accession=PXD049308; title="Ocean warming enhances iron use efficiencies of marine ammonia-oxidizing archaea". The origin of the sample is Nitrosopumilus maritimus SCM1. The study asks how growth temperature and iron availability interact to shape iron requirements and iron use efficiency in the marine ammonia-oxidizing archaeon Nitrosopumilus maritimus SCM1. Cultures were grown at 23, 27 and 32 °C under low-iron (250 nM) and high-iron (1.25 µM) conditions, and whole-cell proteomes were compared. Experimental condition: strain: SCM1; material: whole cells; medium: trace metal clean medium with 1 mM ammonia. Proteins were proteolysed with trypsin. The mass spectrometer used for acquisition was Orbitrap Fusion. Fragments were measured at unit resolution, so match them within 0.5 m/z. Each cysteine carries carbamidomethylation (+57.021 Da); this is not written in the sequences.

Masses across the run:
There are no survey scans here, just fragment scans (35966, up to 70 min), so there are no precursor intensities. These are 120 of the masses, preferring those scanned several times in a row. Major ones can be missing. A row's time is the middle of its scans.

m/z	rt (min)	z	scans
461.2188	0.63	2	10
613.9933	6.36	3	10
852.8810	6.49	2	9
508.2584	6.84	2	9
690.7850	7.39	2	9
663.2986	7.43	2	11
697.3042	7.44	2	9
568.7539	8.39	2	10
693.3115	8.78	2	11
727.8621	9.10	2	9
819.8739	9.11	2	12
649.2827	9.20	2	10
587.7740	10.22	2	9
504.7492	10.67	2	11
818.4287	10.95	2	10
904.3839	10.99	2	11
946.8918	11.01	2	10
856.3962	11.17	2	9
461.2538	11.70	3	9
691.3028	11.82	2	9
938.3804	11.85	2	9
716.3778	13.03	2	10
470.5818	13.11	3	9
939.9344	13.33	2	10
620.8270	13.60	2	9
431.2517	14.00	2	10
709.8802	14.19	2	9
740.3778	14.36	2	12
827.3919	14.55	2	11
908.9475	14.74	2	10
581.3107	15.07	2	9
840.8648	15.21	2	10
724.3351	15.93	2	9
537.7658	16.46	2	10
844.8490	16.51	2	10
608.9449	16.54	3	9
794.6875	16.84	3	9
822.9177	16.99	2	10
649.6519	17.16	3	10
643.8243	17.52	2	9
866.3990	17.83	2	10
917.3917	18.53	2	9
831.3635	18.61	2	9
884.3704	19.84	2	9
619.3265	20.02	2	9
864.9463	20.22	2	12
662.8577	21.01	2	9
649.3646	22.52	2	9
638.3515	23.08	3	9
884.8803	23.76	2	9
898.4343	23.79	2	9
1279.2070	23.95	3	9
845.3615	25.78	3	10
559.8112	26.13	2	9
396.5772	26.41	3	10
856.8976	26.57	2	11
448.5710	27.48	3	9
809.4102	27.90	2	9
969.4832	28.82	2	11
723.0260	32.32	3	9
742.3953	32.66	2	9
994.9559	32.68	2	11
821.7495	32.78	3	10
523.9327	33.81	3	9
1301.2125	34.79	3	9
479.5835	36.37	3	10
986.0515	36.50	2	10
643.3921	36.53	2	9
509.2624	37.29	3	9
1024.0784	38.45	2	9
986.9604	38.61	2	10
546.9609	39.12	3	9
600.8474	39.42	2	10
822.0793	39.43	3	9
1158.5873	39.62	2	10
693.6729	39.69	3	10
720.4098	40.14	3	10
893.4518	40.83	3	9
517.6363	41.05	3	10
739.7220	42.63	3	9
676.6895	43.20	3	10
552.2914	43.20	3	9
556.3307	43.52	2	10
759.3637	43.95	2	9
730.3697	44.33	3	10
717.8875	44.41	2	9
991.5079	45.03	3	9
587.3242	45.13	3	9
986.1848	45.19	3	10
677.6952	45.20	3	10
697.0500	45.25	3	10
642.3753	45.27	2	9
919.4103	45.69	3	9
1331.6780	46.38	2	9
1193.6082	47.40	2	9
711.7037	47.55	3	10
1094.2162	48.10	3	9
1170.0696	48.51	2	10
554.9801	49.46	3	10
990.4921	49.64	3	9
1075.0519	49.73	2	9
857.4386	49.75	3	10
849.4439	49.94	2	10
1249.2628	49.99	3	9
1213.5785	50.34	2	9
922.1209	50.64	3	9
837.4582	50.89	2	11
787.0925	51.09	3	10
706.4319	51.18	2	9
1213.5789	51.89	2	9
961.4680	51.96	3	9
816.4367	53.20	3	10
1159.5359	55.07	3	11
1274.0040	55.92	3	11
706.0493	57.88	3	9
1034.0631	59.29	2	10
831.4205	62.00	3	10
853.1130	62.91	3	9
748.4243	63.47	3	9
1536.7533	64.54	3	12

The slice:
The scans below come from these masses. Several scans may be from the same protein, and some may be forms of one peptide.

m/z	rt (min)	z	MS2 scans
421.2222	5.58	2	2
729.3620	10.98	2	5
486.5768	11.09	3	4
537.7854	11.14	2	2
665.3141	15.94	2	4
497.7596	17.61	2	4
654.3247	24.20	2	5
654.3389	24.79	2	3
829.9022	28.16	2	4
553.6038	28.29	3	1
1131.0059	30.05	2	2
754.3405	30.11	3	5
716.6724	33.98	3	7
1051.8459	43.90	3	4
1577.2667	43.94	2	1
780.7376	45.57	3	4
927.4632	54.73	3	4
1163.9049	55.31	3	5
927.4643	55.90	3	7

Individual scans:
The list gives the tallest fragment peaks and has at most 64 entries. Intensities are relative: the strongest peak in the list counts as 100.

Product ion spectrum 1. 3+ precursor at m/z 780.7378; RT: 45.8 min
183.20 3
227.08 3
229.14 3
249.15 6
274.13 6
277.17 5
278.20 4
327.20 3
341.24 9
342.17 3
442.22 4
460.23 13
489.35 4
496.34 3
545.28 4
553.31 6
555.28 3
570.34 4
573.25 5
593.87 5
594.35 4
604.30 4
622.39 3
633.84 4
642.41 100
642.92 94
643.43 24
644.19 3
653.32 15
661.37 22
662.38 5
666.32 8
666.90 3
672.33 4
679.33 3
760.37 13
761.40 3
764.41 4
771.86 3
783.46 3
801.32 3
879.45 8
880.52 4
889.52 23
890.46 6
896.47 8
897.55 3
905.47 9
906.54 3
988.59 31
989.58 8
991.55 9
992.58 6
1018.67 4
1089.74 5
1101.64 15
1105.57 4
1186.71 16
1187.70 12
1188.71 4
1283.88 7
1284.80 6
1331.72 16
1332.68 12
Annotated peaks:
653.32	y5
327.20	y5^2+
991.55	y8
1105.57	y9
1331.72	y11
229.14	b2
570.34	b5
896.47	b8
879.45	b8-NH3
880.52	b8-NH3 isotope
897.55	b8 isotope
1332.68	y11 isotope
Potential peptides: {"LDNNLINVIPENPLQPYDMK": "strong"}
Source protein: Carboxyl transferase (Nmar_0272, A9A340)

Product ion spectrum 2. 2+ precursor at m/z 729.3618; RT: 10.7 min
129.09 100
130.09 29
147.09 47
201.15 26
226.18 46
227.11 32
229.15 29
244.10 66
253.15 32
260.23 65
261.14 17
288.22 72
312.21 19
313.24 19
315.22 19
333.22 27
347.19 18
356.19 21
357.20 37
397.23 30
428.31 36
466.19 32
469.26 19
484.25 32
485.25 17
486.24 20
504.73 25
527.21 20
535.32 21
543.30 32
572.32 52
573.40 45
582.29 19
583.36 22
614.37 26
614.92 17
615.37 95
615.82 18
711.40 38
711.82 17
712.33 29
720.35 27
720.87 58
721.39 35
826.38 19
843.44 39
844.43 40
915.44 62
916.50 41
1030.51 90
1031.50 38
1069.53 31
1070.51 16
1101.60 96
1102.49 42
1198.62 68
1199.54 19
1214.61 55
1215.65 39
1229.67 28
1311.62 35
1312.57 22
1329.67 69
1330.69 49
Annotated peaks:
147.09	y1
260.23	y2
615.37	y5
844.43	y7
915.44	y8
1030.51	y9
1101.60	y10
1214.61	y11
1329.67	y12
244.10	b2
357.20	b3
428.31	b4
543.30	b5
614.37	b6
843.44	b8
1069.53	b10
535.32	b10^2+
1198.62	b11
1311.62	b12
129.09	y1-H2O
226.18	b2-H2O
711.40	b7-H2O
356.19	y6-H2O^2+ or b7-H2O^2+
826.38	b8-NH3 or y7-H2O
720.35	prec-H2O^2+
916.50	y8 isotope
1031.50	y9 isotope
1070.51	b10 isotope
1102.49	y10 isotope
1199.54	b11 isotope
1215.65	y11 isotope
1312.57	b12 isotope
1330.69	y12 isotope
Potential peptides: {"KDLADADNPEELK": "very strong"}
Source protein: Carboxyl transferase (Nmar_0272, A9A340)

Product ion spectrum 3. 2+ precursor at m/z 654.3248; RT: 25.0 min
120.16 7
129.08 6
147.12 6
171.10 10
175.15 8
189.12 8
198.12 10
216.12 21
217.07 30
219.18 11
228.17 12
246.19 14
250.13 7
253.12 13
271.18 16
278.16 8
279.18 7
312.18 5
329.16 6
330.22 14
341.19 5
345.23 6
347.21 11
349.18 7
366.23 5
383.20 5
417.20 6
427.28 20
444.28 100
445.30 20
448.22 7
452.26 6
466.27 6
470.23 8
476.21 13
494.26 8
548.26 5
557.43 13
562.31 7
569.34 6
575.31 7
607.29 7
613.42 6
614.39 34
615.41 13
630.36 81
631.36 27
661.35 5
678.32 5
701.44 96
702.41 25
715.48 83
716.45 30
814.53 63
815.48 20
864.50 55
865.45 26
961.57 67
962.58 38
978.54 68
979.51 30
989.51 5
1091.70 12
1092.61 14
Annotated peaks:
175.15	y1
246.19	y2
347.21	y3
630.36	y5
701.44	y6
864.50	y7
978.54	y8
1091.70	y9
217.07	b2
330.22	b3
607.29	b5
678.32	b6
961.57	b8
228.17	y2-H2O
329.16	y3-H2O
613.42	y5-NH3
312.18	b3-H2O
661.35	b6-NH3
189.12	a2
427.28	b4-NH3 or y4-NH3
444.28	y4 or b4
631.36	y5 isotope
702.41	y6 isotope
865.45	y7 isotope
962.58	b8 isotope
979.51	y8 isotope
Potential peptides: {"TDINYAWPTAR": "very strong"}
Source protein: Carboxyl transferase (Nmar_0272, A9A340)

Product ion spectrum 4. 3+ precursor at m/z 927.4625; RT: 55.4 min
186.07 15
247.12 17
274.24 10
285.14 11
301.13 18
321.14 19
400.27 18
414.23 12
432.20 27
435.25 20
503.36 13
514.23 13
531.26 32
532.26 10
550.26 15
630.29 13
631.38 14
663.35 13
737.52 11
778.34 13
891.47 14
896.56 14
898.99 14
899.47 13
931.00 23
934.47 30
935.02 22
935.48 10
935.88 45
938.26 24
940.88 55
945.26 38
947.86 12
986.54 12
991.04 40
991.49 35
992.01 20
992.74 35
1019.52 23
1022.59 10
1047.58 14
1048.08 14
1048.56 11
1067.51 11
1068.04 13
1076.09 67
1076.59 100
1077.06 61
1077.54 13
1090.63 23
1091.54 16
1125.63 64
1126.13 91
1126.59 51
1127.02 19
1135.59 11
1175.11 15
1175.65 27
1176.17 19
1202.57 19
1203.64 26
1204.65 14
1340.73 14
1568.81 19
Annotated peaks:
435.25	y4
550.26	y5
663.35	y6
778.34	y7
891.47	y8
1019.52	y10
1090.63	y11
1203.64	y12
1340.73	y13
1568.81	y15
898.99	y17^2+
934.47	y18^2+
991.04	y19^2+
1047.58	y20^2+
1076.09	y21^2+
1125.63	y22^2+
1175.11	y23^2+
247.12	b2
432.20	b4
531.26	b5
630.29	b6
945.26	b19^2+
414.23	b4-H2O
514.23	b5-NH3
896.56	b9-NH3
1091.54	y11 isotope
1204.65	y12 isotope
Potential peptides: {"MDGQVVGIIANNPMHLAGALDIDSSNK": "very strong"}
Source protein: Carboxyl transferase (Nmar_0272, A9A340)

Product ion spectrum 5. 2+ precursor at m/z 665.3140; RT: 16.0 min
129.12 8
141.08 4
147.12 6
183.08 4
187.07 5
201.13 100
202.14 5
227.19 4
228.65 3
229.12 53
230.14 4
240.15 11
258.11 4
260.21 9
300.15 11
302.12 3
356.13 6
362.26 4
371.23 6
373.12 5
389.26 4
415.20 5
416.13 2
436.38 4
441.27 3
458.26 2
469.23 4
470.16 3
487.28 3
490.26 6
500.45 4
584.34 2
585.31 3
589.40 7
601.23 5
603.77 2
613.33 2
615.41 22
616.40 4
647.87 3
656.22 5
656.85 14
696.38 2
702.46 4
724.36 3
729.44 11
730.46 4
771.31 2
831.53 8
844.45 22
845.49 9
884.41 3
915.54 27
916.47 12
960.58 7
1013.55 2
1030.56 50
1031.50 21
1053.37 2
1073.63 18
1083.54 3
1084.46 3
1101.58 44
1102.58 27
Against scan 2, this peptide measures about 128.10 Da lighter. The peaks in common include that scan's y1, y2, y5, y7, y8, y9 and y10. Shifted by that mass: scan 2's b3 to 229.12 (b2 here), b4 to 300.15 (b3 here), b5 to 415.20 (b4 here).
Annotated peaks:
147.12	y1
260.21	y2
389.26	y3
615.41	y5
729.44	y6
844.45	y7
915.54	y8
1030.56	y9
1101.58	y10
229.12	b2
300.15	b3
415.20	b4
601.23	b6
129.12	y1-H2O
371.23	y3-H2O
1013.55	y9-NH3
1083.54	y10-H2O
1053.37	b10-NH3
201.13	a2
616.40	y5 isotope
730.46	y6 isotope
845.49	y7 isotope
916.47	y8 isotope
1031.50	y9 isotope
1102.58	y10 isotope
Potential peptides: {"DLADADNPEELK": "very strong"}
Source protein: Carboxyl transferase (Nmar_0272, A9A340)

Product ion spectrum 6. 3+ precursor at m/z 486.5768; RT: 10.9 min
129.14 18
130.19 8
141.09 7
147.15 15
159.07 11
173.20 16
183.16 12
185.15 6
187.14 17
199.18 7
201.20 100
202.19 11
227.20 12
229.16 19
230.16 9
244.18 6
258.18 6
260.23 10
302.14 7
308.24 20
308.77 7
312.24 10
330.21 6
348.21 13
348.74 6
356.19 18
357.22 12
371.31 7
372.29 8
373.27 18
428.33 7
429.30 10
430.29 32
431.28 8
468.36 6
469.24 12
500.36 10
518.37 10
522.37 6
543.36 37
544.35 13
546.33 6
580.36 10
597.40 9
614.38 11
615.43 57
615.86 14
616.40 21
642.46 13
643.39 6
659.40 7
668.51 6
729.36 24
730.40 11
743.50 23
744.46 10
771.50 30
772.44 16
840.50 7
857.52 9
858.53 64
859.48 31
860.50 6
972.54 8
Same neutral mass as scan 2, at another charge and at about the same time. Recurring here: scan 2's b2, b4, b5, b6, y1, y2 and y5.
Annotated peaks:
147.15	y1
260.23	y2
518.37	y4
615.43	y5
244.18	b2
428.33	b4
543.36	b5
614.38	b6
129.14	y1-H2O
371.31	y3-H2O
372.29	y3-NH3
597.40	y5-H2O
227.20	b2-NH3
356.19	b7-H2O^2+ or y6-H2O^2+
729.36	y6 or b7
544.35	b5 isotope
Potential peptides: {"KDLADADNPEELK": "very strong"}
Source protein: Carboxyl transferase (Nmar_0272, A9A340)

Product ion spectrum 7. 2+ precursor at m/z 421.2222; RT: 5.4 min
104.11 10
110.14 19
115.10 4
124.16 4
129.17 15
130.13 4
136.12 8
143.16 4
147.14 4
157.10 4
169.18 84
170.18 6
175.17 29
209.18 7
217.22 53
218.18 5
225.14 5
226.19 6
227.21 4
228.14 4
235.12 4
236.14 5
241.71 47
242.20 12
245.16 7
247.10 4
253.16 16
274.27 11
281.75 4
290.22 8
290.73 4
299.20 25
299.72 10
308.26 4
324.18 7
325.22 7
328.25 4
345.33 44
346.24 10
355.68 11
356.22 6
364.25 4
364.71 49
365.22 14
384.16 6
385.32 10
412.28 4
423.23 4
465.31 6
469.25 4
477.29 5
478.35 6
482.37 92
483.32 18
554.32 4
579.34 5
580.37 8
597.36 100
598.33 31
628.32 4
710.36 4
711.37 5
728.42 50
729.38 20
Annotated peaks:
175.17	y1
274.27	y2
345.33	y3
482.37	y4
241.71	y4^2+
597.36	y5
299.20	y5^2+
728.42	y6
364.71	y6^2+
245.16	b2
328.25	y3-NH3
465.31	y4-NH3
579.34	y5-H2O
580.37	y5-NH3
290.22	y5-H2O^2+
710.36	y6-H2O
711.37	y6-NH3
217.22	a2
469.25	a4
104.11	M immonium
110.14	H immonium
483.32	y4 isotope
598.33	y5 isotope
729.38	y6 isotope
Potential peptides: {"LMDHAVR": "very strong"}
Source protein: Carboxyl transferase (Nmar_0272, A9A340)

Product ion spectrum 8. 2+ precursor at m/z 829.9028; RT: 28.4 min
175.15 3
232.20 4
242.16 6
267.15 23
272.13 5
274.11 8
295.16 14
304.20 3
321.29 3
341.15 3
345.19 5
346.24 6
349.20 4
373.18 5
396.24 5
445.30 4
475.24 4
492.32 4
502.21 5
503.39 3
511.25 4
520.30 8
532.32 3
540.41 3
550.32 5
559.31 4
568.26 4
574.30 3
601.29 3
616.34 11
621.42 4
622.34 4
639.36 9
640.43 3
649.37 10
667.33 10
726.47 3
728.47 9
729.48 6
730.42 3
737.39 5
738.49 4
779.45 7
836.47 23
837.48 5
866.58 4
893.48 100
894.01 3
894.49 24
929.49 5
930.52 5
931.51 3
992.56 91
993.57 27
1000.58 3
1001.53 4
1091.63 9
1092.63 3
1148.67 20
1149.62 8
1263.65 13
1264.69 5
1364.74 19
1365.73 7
Annotated peaks:
175.15	y1
232.20	y2
346.24	y3
445.30	y4
559.31	y5
616.34	y6
779.45	y7
836.47	y8
893.48	y9
992.56	y10
1091.63	y11
1148.67	y12
1263.65	y13
1364.74	y14
295.16	b2
396.24	b3
511.25	b4
568.26	b5
667.33	b6
550.32	b5-H2O
649.37	b6-H2O
267.15	a2
540.41	a5
639.36	a6
837.48	y8 isotope
993.57	y10 isotope
1092.63	y11 isotope
1149.62	y12 isotope
1264.69	y13 isotope
1365.73	y14 isotope
Potential peptides: {"FFTDGVVGGYGNVNGR": "very strong"}
Source protein: Carboxyl transferase (Nmar_0272, A9A340)

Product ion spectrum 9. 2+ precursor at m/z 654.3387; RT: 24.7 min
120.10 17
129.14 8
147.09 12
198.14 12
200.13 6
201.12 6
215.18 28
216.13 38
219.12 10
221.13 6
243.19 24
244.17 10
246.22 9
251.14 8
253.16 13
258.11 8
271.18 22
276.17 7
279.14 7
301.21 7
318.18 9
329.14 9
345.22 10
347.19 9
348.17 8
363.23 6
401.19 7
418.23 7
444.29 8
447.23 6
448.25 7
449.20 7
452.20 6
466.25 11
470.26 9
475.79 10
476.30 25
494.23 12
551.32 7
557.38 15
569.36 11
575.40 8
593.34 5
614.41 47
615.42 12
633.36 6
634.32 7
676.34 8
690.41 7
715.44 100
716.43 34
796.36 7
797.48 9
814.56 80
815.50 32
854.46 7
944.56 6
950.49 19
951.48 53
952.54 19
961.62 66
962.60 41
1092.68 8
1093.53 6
Annotated peaks:
147.09	y1
246.22	y2
345.22	y3
557.38	y5
614.41	y6
715.44	y7
814.56	y8
961.62	y9
1092.68	y10
129.14	b2
216.13	b3
347.19	b4
494.23	b5
593.34	b6
797.48	y8-NH3
944.56	y9-NH3
198.14	b3-H2O
329.14	b4-H2O
476.30	b5-H2O
575.40	b6-H2O
676.34	b7-H2O
466.25	a5
120.10	F immonium
615.42	y6 isotope
716.43	y7 isotope
815.50	y8 isotope
962.60	y9 isotope
1093.53	y10 isotope
Potential peptides: {"AGSMFVTGPDVVK": "very strong"}
Source protein: Carboxyl transferase (Nmar_0272, A9A340)

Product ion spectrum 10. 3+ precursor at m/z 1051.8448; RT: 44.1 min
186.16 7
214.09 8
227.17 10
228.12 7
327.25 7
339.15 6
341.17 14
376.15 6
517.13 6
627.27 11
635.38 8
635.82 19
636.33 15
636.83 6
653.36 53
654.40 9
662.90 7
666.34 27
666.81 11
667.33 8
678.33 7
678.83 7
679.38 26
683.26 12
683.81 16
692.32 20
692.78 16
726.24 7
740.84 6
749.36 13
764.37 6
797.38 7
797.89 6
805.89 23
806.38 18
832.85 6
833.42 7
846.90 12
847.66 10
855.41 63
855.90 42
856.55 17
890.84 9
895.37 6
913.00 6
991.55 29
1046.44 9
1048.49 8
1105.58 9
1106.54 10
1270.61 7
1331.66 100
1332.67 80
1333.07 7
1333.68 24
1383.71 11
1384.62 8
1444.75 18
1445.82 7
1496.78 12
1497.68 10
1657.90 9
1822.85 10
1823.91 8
Relative to scan 1, the neutral mass is about 813.32 Da heavier. Recurring here: that scan's y5, y5^2+, y8, y9 and y11. Shifted by that mass: that scan's b5 to 1383.71 (b12 here).
Annotated peaks:
653.36	y5
327.25	y5^2+
991.55	y8
1105.58	y9
1331.66	y11
666.34	y11^2+
1444.75	y12
1657.90	y14
832.85	y21^3+
1270.61	b11
635.82	b11^2+
1383.71	b12
692.32	b12^2+
1496.78	b13
805.89	b14^2+
855.41	b15^2+
1822.85	b16
376.15	y3-NH3
635.38	y5-H2O
764.37	y6-NH3
654.40	y5 isotope
1332.67	y11 isotope
1384.62	b12 isotope
1445.82	y12 isotope
1497.68	b13 isotope
1823.91	b16 isotope
Potential peptides: {"TDDDPNRLDNNLINVIPENPLQPYDMK": "strong"}
Source protein: Carboxyl transferase (Nmar_0272, A9A340)

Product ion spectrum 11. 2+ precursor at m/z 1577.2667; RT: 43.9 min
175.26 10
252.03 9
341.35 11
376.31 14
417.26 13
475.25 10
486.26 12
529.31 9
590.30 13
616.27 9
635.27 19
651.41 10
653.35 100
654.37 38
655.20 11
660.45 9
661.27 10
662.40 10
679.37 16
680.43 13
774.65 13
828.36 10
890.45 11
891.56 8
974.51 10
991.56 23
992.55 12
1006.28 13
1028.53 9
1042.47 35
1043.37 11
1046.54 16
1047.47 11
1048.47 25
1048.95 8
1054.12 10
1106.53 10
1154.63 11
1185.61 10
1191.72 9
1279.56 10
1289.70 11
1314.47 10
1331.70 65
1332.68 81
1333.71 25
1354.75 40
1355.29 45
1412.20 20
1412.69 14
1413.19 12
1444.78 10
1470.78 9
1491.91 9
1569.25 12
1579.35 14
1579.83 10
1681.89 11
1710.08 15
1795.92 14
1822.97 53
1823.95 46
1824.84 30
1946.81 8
Same neutral mass as scan 10, in a different charge state and at about the same time. The peaks in common include scan 10's b16, y5, y8, y11 and y12.
Annotated peaks:
653.35	y5
991.56	y8
1331.70	y11
1444.78	y12
1042.47	b9
1822.97	b16
376.31	y3-NH3
635.27	y5-H2O
974.51	y8-NH3
1681.89	a15
654.37	y5 isotope
992.55	y8 isotope
1043.37	b9 isotope
1823.95	b16 isotope
Potential peptides: {"TDDDPNRLDNNLINVIPENPLQPYDMK": "weak"}
Source protein: Carboxyl transferase (Nmar_0272, A9A340), if the peptide is right

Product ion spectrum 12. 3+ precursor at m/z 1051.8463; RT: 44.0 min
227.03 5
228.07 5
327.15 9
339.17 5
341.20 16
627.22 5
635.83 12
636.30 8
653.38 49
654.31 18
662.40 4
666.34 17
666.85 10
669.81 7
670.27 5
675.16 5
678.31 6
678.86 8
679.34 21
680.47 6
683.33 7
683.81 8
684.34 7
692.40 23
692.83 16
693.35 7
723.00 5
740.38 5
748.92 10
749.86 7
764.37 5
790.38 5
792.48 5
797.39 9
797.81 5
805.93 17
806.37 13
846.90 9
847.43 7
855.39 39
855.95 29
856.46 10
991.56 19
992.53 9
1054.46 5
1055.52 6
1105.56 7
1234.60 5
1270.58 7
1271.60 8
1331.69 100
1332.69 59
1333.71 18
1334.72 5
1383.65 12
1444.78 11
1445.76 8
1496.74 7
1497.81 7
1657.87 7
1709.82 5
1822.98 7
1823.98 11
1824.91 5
The same precursor as scan 10 and at about the same time. Recurring here: scan 10's y5, y5^2+, y8, y9, y11, y11^2+, y12 and y14.
Annotated peaks:
653.38	y5
327.15	y5^2+
991.56	y8
1105.56	y9
1234.60	y10
1331.69	y11
666.34	y11^2+
1444.78	y12
723.00	y12^2+
1657.87	y14
1270.58	b11
635.83	b11^2+
1383.65	b12
692.40	b12^2+
1496.74	b13
748.92	b13^2+
805.93	b14^2+
1709.82	b15
855.39	b15^2+
1822.98	b16
764.37	y6-NH3
846.90	b15-NH3^2+ or b15-H2O^2+
654.31	y5 isotope
992.53	y8 isotope
1332.69	y11 isotope
1445.76	y12 isotope
1497.81	b13 isotope
Potential peptides: {"TDDDPNRLDNNLINVIPENPLQPYDMK": "strong"}
Source protein: Carboxyl transferase (Nmar_0272, A9A340)

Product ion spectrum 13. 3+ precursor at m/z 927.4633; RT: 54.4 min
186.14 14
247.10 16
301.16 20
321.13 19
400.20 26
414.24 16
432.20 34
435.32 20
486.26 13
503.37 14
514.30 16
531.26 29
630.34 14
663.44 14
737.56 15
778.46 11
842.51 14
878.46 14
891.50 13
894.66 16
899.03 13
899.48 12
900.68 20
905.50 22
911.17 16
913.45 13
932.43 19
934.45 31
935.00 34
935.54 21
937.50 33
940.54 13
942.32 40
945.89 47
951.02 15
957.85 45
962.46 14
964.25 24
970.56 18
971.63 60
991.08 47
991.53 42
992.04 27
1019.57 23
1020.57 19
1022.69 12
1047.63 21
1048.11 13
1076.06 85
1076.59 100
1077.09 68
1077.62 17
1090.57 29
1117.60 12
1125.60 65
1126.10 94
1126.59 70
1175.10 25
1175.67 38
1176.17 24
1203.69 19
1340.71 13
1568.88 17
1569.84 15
Same precursor as scan 4. Recurring here: that scan's y15, y17^2+, y18^2+, y19^2+, y20^2+, y21^2+, y22^2+ and y23^2+.
Annotated peaks:
435.32	y4
663.44	y6
778.46	y7
891.50	y8
962.46	y9
1019.57	y10
1090.57	y11
1203.69	y12
1340.71	y13
1568.88	y15
899.03	y17^2+
934.45	y18^2+
991.08	y19^2+
1047.63	y20^2+
1076.06	y21^2+
1125.60	y22^2+
1175.10	y23^2+
247.10	b2
432.20	b4
531.26	b5
630.34	b6
913.45	b9
945.89	b19^2+
414.24	b4-H2O
514.30	b5-NH3
1020.57	y10 isotope
1569.84	y15 isotope
Potential peptides: {"MDGQVVGIIANNPMHLAGALDIDSSNK": "very strong"}
Source protein: Carboxyl transferase (Nmar_0272, A9A340)

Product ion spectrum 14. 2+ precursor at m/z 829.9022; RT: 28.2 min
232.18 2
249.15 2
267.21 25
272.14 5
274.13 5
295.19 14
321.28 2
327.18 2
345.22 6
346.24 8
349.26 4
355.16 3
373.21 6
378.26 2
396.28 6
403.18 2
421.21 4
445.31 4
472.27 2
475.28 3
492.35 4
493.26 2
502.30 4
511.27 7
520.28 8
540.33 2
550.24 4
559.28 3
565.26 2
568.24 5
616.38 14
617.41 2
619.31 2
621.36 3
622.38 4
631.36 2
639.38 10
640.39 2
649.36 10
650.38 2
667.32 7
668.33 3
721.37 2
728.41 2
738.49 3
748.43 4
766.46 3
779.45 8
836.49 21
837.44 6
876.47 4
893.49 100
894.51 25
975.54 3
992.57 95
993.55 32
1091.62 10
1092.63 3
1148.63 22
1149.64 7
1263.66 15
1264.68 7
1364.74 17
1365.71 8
The same precursor as scan 8 and at about the same time. Recurring here: scan 8's y7, y8, y9, y10, y11, y12, y13 and y14.
Annotated peaks:
232.18	y2
346.24	y3
445.31	y4
559.28	y5
616.38	y6
779.45	y7
836.49	y8
893.49	y9
992.57	y10
1091.62	y11
1148.63	y12
1263.66	y13
1364.74	y14
295.19	b2
396.28	b3
511.27	b4
568.24	b5
667.32	b6
766.46	b7
876.47	y9-NH3
975.54	y10-NH3
378.26	b3-H2O
550.24	b5-H2O
649.36	b6-H2O
748.43	b7-H2O
267.21	a2
540.33	a5
639.38	a6
738.49	a7
617.41	y6 isotope
668.33	b6 isotope
837.44	y8 isotope
894.51	y9 isotope
993.55	y10 isotope
1092.63	y11 isotope
1149.64	y12 isotope
1264.68	y13 isotope
1365.71	y14 isotope
Potential peptides: {"FFTDGVVGGYGNVNGR": "very strong"}
Source protein: Carboxyl transferase (Nmar_0272, A9A340)

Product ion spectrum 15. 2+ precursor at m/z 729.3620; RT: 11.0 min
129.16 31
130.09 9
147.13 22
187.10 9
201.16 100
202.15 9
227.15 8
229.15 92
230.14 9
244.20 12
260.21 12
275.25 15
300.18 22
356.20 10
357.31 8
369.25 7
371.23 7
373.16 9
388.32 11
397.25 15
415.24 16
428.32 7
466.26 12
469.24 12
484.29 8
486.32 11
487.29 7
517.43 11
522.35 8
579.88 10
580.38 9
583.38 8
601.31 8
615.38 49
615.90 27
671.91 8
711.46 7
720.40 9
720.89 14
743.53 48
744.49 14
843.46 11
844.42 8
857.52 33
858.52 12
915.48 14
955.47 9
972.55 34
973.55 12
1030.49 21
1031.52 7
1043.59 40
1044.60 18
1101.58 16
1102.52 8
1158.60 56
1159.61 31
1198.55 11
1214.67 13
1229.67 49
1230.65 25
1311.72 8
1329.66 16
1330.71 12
Relative to scan 5, the neutral mass is about 128.10 Da heavier. Recurring here: scan 5's b2, b3, b4, b6 and y1. Shifted by that mass: scan 5's y2 to 388.32 (y3 here), y3 to 517.43 (y4 here), y5 to 743.53 (y6 here), y6 to 857.52 (y7 here), y7 to 972.55 (y8 here).
Annotated peaks:
147.13	y1
275.25	y2
388.32	y3
517.43	y4
743.53	y6
857.52	y7
972.55	y8
1043.59	y9
522.35	y9^2+
1158.60	y10
579.88	y10^2+
1229.67	y11
615.38	y11^2+
671.91	y12^2+
229.15	b2
300.18	b3
415.24	b4
486.32	b5
601.31	b6
1311.72	b12
129.16	y1-H2O
371.23	y3-NH3
955.47	y8-NH3
397.25	b4-H2O
469.24	b5-NH3
583.38	b6-H2O
201.16	a2
720.40	prec-H2O^2+
744.49	y6 isotope
858.52	y7 isotope
973.55	y8 isotope
1044.60	y9 isotope
1159.61	y10 isotope
1230.65	y11 isotope
Potential peptides: {"DLADADNPEELKK": "very strong"}
Source protein: Carboxyl transferase (Nmar_0272, A9A340)

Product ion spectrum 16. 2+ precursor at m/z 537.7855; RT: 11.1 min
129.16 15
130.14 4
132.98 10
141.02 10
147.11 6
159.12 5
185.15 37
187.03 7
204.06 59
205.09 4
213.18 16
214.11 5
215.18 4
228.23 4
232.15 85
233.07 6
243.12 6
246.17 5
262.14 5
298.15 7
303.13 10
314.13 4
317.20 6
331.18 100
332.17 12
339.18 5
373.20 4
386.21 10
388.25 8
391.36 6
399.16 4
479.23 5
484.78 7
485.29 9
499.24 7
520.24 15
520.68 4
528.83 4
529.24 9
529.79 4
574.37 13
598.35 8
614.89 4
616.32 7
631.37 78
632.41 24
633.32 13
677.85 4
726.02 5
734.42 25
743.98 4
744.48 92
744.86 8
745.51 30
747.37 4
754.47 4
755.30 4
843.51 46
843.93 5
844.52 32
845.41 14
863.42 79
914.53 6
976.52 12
Annotated peaks:
147.11	y1
246.17	y2
317.20	y3
388.25	y4
574.37	y6
631.37	y7
744.48	y8
843.51	y9
914.53	y10
232.15	b2
331.18	b3
129.16	y1-H2O
228.23	y2-H2O
499.24	y5-H2O
132.98	a1
204.06	a2
303.13	a3
528.83	prec-H2O^2+
632.41	y7 isotope
Potential peptides: {"CAVLGGEAAVK": "very strong"}
Source protein: Carboxyl transferase (Nmar_0272, A9A340)

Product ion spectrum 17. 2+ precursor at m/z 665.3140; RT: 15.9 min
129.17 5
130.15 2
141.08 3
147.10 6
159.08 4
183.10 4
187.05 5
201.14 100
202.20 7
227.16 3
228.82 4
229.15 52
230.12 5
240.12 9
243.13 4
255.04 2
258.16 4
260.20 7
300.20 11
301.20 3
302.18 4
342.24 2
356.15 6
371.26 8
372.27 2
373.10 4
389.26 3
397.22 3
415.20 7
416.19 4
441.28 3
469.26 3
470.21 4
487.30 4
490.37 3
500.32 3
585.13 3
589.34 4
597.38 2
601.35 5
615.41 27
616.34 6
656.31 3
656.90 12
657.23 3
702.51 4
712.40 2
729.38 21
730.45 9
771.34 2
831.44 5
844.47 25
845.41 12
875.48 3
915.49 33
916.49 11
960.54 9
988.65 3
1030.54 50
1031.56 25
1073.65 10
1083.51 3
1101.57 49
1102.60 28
The same precursor as scan 5 and at about the same time. Recurring here: scan 5's y2, y3, y5, y6, y7, y8, y9 and y10.
Annotated peaks:
147.10	y1
260.20	y2
389.26	y3
615.41	y5
729.38	y6
844.47	y7
915.49	y8
1030.54	y9
1101.57	y10
229.15	b2
300.20	b3
415.20	b4
601.35	b6
129.17	y1-H2O
243.13	y2-NH3
371.26	y3-H2O
500.32	y4-H2O
597.38	y5-H2O
712.40	y6-NH3
1083.51	y10-H2O
397.22	b4-H2O
201.14	a2
656.31	prec-H2O^2+
616.34	y5 isotope
730.45	y6 isotope
845.41	y7 isotope
916.49	y8 isotope
1031.56	y9 isotope
1102.60	y10 isotope
Potential peptides: {"DLADADNPEELK": "very strong"}
Source protein: Carboxyl transferase (Nmar_0272, A9A340)

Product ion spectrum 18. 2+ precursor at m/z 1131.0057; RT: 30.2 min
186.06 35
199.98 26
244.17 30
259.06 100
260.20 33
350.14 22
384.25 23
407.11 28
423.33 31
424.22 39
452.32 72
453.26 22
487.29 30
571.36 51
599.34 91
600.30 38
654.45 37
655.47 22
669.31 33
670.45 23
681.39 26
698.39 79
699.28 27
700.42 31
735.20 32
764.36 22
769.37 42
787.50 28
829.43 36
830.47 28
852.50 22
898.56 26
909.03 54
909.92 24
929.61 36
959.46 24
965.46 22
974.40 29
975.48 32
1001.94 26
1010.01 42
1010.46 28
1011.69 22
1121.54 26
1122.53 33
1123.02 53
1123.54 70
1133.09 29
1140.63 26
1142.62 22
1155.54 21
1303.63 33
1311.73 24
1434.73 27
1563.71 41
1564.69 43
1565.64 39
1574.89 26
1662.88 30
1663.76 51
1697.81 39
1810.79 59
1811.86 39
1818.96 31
Annotated peaks:
423.33	y3
669.31	y5
829.43	y6
1121.54	y8
1563.71	y12
1662.88	y13
974.40	y15^2+
244.17	b3
452.32	b5
599.34	b6
698.39	b7
769.37	b8
1140.63	b11
1303.63	b12
681.39	b7-NH3
1123.54	b11-NH3
453.26	b5 isotope
600.30	b6 isotope
699.28	b7 isotope
Potential peptides: {"SGVAHFVAQNEYECMDYIK": "very strong"}
Source protein: Carboxyl transferase (Nmar_0272, A9A340)

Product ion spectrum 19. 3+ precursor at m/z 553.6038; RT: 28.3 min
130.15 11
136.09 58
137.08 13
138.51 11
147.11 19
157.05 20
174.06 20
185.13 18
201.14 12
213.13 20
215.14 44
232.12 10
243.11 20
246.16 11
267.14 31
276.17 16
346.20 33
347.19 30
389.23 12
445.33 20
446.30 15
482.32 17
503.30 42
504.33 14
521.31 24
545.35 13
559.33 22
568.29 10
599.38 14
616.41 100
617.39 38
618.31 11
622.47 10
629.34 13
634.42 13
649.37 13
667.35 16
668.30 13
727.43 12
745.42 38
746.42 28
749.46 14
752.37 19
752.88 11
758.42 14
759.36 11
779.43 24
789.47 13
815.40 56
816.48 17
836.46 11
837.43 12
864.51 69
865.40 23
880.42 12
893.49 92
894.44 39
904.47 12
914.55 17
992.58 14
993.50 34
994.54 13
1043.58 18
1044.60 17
The same neutral mass as scan 14, at another charge and at about the same time. Recurring here: scan 14's y3, y4, y5, y6, y7, y8, y9 and y10.
Annotated peaks:
232.12	y2
346.20	y3
445.33	y4
559.33	y5
616.41	y6
779.43	y7
836.46	y8
893.49	y9
992.58	y10
568.29	b5
667.35	b6
880.42	b9
1043.58	b10
215.14	y2-NH3
649.37	b6-H2O
267.14	a2
136.09	Y immonium
617.39	y6 isotope
894.44	y9 isotope
Potential peptides: {"FFTDGVVGGYGNVNGR": "very strong"}
Source protein: Carboxyl transferase (Nmar_0272, A9A340)

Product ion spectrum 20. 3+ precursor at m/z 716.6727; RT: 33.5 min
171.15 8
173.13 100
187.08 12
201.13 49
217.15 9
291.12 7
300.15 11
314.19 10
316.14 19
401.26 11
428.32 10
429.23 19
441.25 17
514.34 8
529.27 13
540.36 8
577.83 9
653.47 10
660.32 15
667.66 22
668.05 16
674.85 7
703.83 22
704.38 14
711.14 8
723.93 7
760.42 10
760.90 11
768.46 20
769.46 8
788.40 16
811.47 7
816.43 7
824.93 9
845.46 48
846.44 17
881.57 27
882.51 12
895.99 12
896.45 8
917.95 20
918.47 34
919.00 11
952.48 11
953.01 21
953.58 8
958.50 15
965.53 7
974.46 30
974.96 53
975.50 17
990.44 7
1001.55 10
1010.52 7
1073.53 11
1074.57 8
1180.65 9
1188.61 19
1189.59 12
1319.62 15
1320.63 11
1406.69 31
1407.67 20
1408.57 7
Annotated peaks:
291.12	y3
428.32	y4
529.27	y5
660.32	y6
788.40	y8
845.46	y9
958.50	y10
1073.53	y11
1188.61	y12
1319.62	y13
1406.69	y14
703.83	y14^2+
760.42	y15^2+
824.93	y16^2+
917.95	y18^2+
974.46	y19^2+
201.13	b2
314.19	b3
1001.55	b20^2+
217.15	y2-NH3
965.53	y19-H2O^2+
811.47	b8-H2O
173.13	a2
846.44	y9 isotope
1074.57	y11 isotope
1189.59	y12 isotope
1320.63	y13 isotope
1407.67	y14 isotope
Potential peptides: {"TVLGEEISMDDLGGAMTHGSK": "very strong"}
Source protein: Carboxyl transferase (Nmar_0272, A9A340)

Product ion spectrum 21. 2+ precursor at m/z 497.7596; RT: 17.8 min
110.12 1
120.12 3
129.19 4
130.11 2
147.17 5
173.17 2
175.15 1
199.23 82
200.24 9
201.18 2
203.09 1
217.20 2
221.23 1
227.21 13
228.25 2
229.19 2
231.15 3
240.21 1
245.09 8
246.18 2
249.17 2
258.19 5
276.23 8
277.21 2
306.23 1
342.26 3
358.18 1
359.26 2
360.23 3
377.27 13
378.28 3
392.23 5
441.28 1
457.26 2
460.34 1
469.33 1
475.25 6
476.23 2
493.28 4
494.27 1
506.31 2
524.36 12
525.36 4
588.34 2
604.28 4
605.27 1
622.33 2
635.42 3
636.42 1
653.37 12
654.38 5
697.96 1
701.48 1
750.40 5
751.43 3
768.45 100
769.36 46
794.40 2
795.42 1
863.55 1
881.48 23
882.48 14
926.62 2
Annotated peaks:
147.17	y1
276.23	y2
377.27	y3
524.36	y4
653.37	y5
768.45	y6
881.48	y7
227.21	b2
342.26	b3
129.19	y1-H2O
258.19	y2-H2O
360.23	y3-NH3
635.42	y5-H2O
750.40	y6-H2O
199.23	a2
120.12	F immonium
378.28	y3 isotope
525.36	y4 isotope
654.38	y5 isotope
769.36	y6 isotope
882.48	y7 isotope
Potential peptides: {"LIDEFTEK": "very strong"}
Source protein: Carboxyl transferase (Nmar_0272, A9A340)

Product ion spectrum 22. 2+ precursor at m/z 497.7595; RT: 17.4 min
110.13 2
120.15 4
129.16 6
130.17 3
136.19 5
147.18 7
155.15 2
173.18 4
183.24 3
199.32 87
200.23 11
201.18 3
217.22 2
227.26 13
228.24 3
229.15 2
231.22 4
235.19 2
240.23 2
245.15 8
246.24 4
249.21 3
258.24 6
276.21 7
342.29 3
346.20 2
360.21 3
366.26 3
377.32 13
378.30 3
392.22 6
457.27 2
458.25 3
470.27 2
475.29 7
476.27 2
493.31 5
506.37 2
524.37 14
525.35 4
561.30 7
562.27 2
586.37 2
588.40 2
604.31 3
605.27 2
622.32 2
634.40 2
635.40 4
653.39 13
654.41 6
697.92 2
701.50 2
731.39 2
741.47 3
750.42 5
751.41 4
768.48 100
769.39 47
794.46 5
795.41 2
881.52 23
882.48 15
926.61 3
Same precursor as scan 21 and at about the same time. The peaks in common include that scan's b3, y1, y2, y3, y4, y5, y6 and y7.
Annotated peaks:
147.18	y1
276.21	y2
377.32	y3
524.37	y4
653.39	y5
768.48	y6
881.52	y7
227.26	b2
342.29	b3
129.16	y1-H2O
258.24	y2-H2O
360.21	y3-NH3
506.37	y4-H2O
635.40	y5-H2O
750.42	y6-H2O
199.32	a2
120.15	F immonium
378.30	y3 isotope
525.35	y4 isotope
654.41	y5 isotope
769.39	y6 isotope
882.48	y7 isotope
Potential peptides: {"LIDEFTEK": "very strong"}
Source protein: Carboxyl transferase (Nmar_0272, A9A340)

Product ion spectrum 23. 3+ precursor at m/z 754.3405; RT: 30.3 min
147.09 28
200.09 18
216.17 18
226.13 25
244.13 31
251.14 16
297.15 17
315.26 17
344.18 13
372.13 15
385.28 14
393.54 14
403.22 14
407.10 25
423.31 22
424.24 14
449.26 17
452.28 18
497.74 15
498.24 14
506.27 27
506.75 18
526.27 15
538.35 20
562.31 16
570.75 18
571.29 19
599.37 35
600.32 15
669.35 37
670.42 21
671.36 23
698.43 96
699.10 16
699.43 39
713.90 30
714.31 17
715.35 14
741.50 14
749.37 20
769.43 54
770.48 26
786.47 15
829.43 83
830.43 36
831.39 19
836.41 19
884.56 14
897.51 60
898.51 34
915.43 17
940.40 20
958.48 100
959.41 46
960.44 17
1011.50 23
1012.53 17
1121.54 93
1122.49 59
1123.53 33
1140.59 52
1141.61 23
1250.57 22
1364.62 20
The same neutral mass as scan 18, in a different charge state and at about the same time. Shared peaks include scan 18's b6, b7, b8, b11, y3, y5, y6 and y8.
Annotated peaks:
147.09	y1
423.31	y3
538.35	y4
669.35	y5
829.43	y6
958.48	y7
1121.54	y8
1250.57	y9
1364.62	y10
244.13	b3
315.26	b4
452.28	b5
599.37	b6
698.43	b7
769.43	b8
385.28	b8^2+
897.51	b9
449.26	b9^2+
1011.50	b10
506.27	b10^2+
1140.59	b11
570.75	b11^2+
940.40	y7-H2O
226.13	b3-H2O
297.15	b4-H2O
216.17	a3
600.32	b6 isotope
770.48	b8 isotope
830.43	y6 isotope
898.51	b9 isotope
959.41	y7 isotope
1012.53	b10 isotope
1122.49	y8 isotope
1141.61	b11 isotope
Potential peptides: {"SGVAHFVAQNEYECMDYIK": "very strong"}
Source protein: Carboxyl transferase (Nmar_0272, A9A340)

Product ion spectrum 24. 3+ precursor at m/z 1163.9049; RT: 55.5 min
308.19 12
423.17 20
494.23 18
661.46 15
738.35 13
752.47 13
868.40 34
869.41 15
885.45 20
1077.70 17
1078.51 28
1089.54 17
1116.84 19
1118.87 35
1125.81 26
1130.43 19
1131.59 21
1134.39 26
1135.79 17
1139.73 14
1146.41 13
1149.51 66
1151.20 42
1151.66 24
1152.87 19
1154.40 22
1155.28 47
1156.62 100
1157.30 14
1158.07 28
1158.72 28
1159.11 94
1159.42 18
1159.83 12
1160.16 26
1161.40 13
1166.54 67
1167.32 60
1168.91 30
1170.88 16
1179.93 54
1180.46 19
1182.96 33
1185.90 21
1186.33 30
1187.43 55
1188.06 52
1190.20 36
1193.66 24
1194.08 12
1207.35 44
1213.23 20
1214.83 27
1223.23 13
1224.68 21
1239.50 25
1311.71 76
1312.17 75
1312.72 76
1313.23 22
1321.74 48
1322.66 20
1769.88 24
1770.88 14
Annotated peaks:
1224.68	y11
1321.74	y12
661.46	y12^2+
1769.88	y16
885.45	y16^2+
1311.71	y24^2+
308.19	b2
423.17	b3
494.23	b4
868.40	b7
1078.51	b9
738.35	b6-NH3
1158.07	prec-H2O^3+
869.41	b7 isotope
1322.66	y12 isotope
1770.88	y16 isotope
Potential peptides: {"FCDAFNIPIITLVDTPGYMPGSNQEHNGIIR": "strong"}
Source protein: Carboxyl transferase (Nmar_0272, A9A340)

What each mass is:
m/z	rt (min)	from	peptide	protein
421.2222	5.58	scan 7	LMDHAVR	Carboxyl transferase (A9A340)
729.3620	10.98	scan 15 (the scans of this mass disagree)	DLADADNPEELKK	Carboxyl transferase (A9A340)
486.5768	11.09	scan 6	KDLADADNPEELK	Carboxyl transferase (A9A340)
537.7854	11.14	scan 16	CAVLGGEAAVK	Carboxyl transferase (A9A340)
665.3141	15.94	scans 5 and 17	DLADADNPEELK	Carboxyl transferase (A9A340)
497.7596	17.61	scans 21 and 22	LIDEFTEK	Carboxyl transferase (A9A340)
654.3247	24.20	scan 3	TDINYAWPTAR	Carboxyl transferase (A9A340)
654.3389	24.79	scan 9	AGSMFVTGPDVVK	Carboxyl transferase (A9A340)
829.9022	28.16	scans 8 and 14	FFTDGVVGGYGNVNGR	Carboxyl transferase (A9A340)
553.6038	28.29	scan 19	FFTDGVVGGYGNVNGR	Carboxyl transferase (A9A340)
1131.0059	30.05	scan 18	SGVAHFVAQNEYECMDYIK	Carboxyl transferase (A9A340)
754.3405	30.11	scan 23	SGVAHFVAQNEYECMDYIK	Carboxyl transferase (A9A340)
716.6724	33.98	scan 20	TVLGEEISMDDLGGAMTHGSK	Carboxyl transferase (A9A340)
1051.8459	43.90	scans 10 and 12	TDDDPNRLDNNLINVIPENPLQPYDMK	Carboxyl transferase (A9A340)
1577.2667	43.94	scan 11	TDDDPNRLDNNLINVIPENPLQPYDMK (uncertain)	Carboxyl transferase (A9A340), if the peptide is right
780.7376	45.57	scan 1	LDNNLINVIPENPLQPYDMK	Carboxyl transferase (A9A340)
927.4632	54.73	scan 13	MDGQVVGIIANNPMHLAGALDIDSSNK	Carboxyl transferase (A9A340)
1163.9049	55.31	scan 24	FCDAFNIPIITLVDTPGYMPGSNQEHNGIIR	Carboxyl transferase (A9A340)
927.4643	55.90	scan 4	MDGQVVGIIANNPMHLAGALDIDSSNK	Carboxyl transferase (A9A340)

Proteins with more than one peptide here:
- Scans 1, 2, 3, 4, 5, 6, 7, 8, 9, 10, 12, 13, 14, 15, 16, 17, 18, 19, 20, 21, 22, 23 and 24: 15 peptides of Carboxyl transferase (Nmar_0272, A9A340). These scans cover residues 70-85, 112-118, 188-240, 259-285, 315-341, 348-378, 417-438, 443-456 and 458-465 of its 515 residues. Scan 11 may belong here too.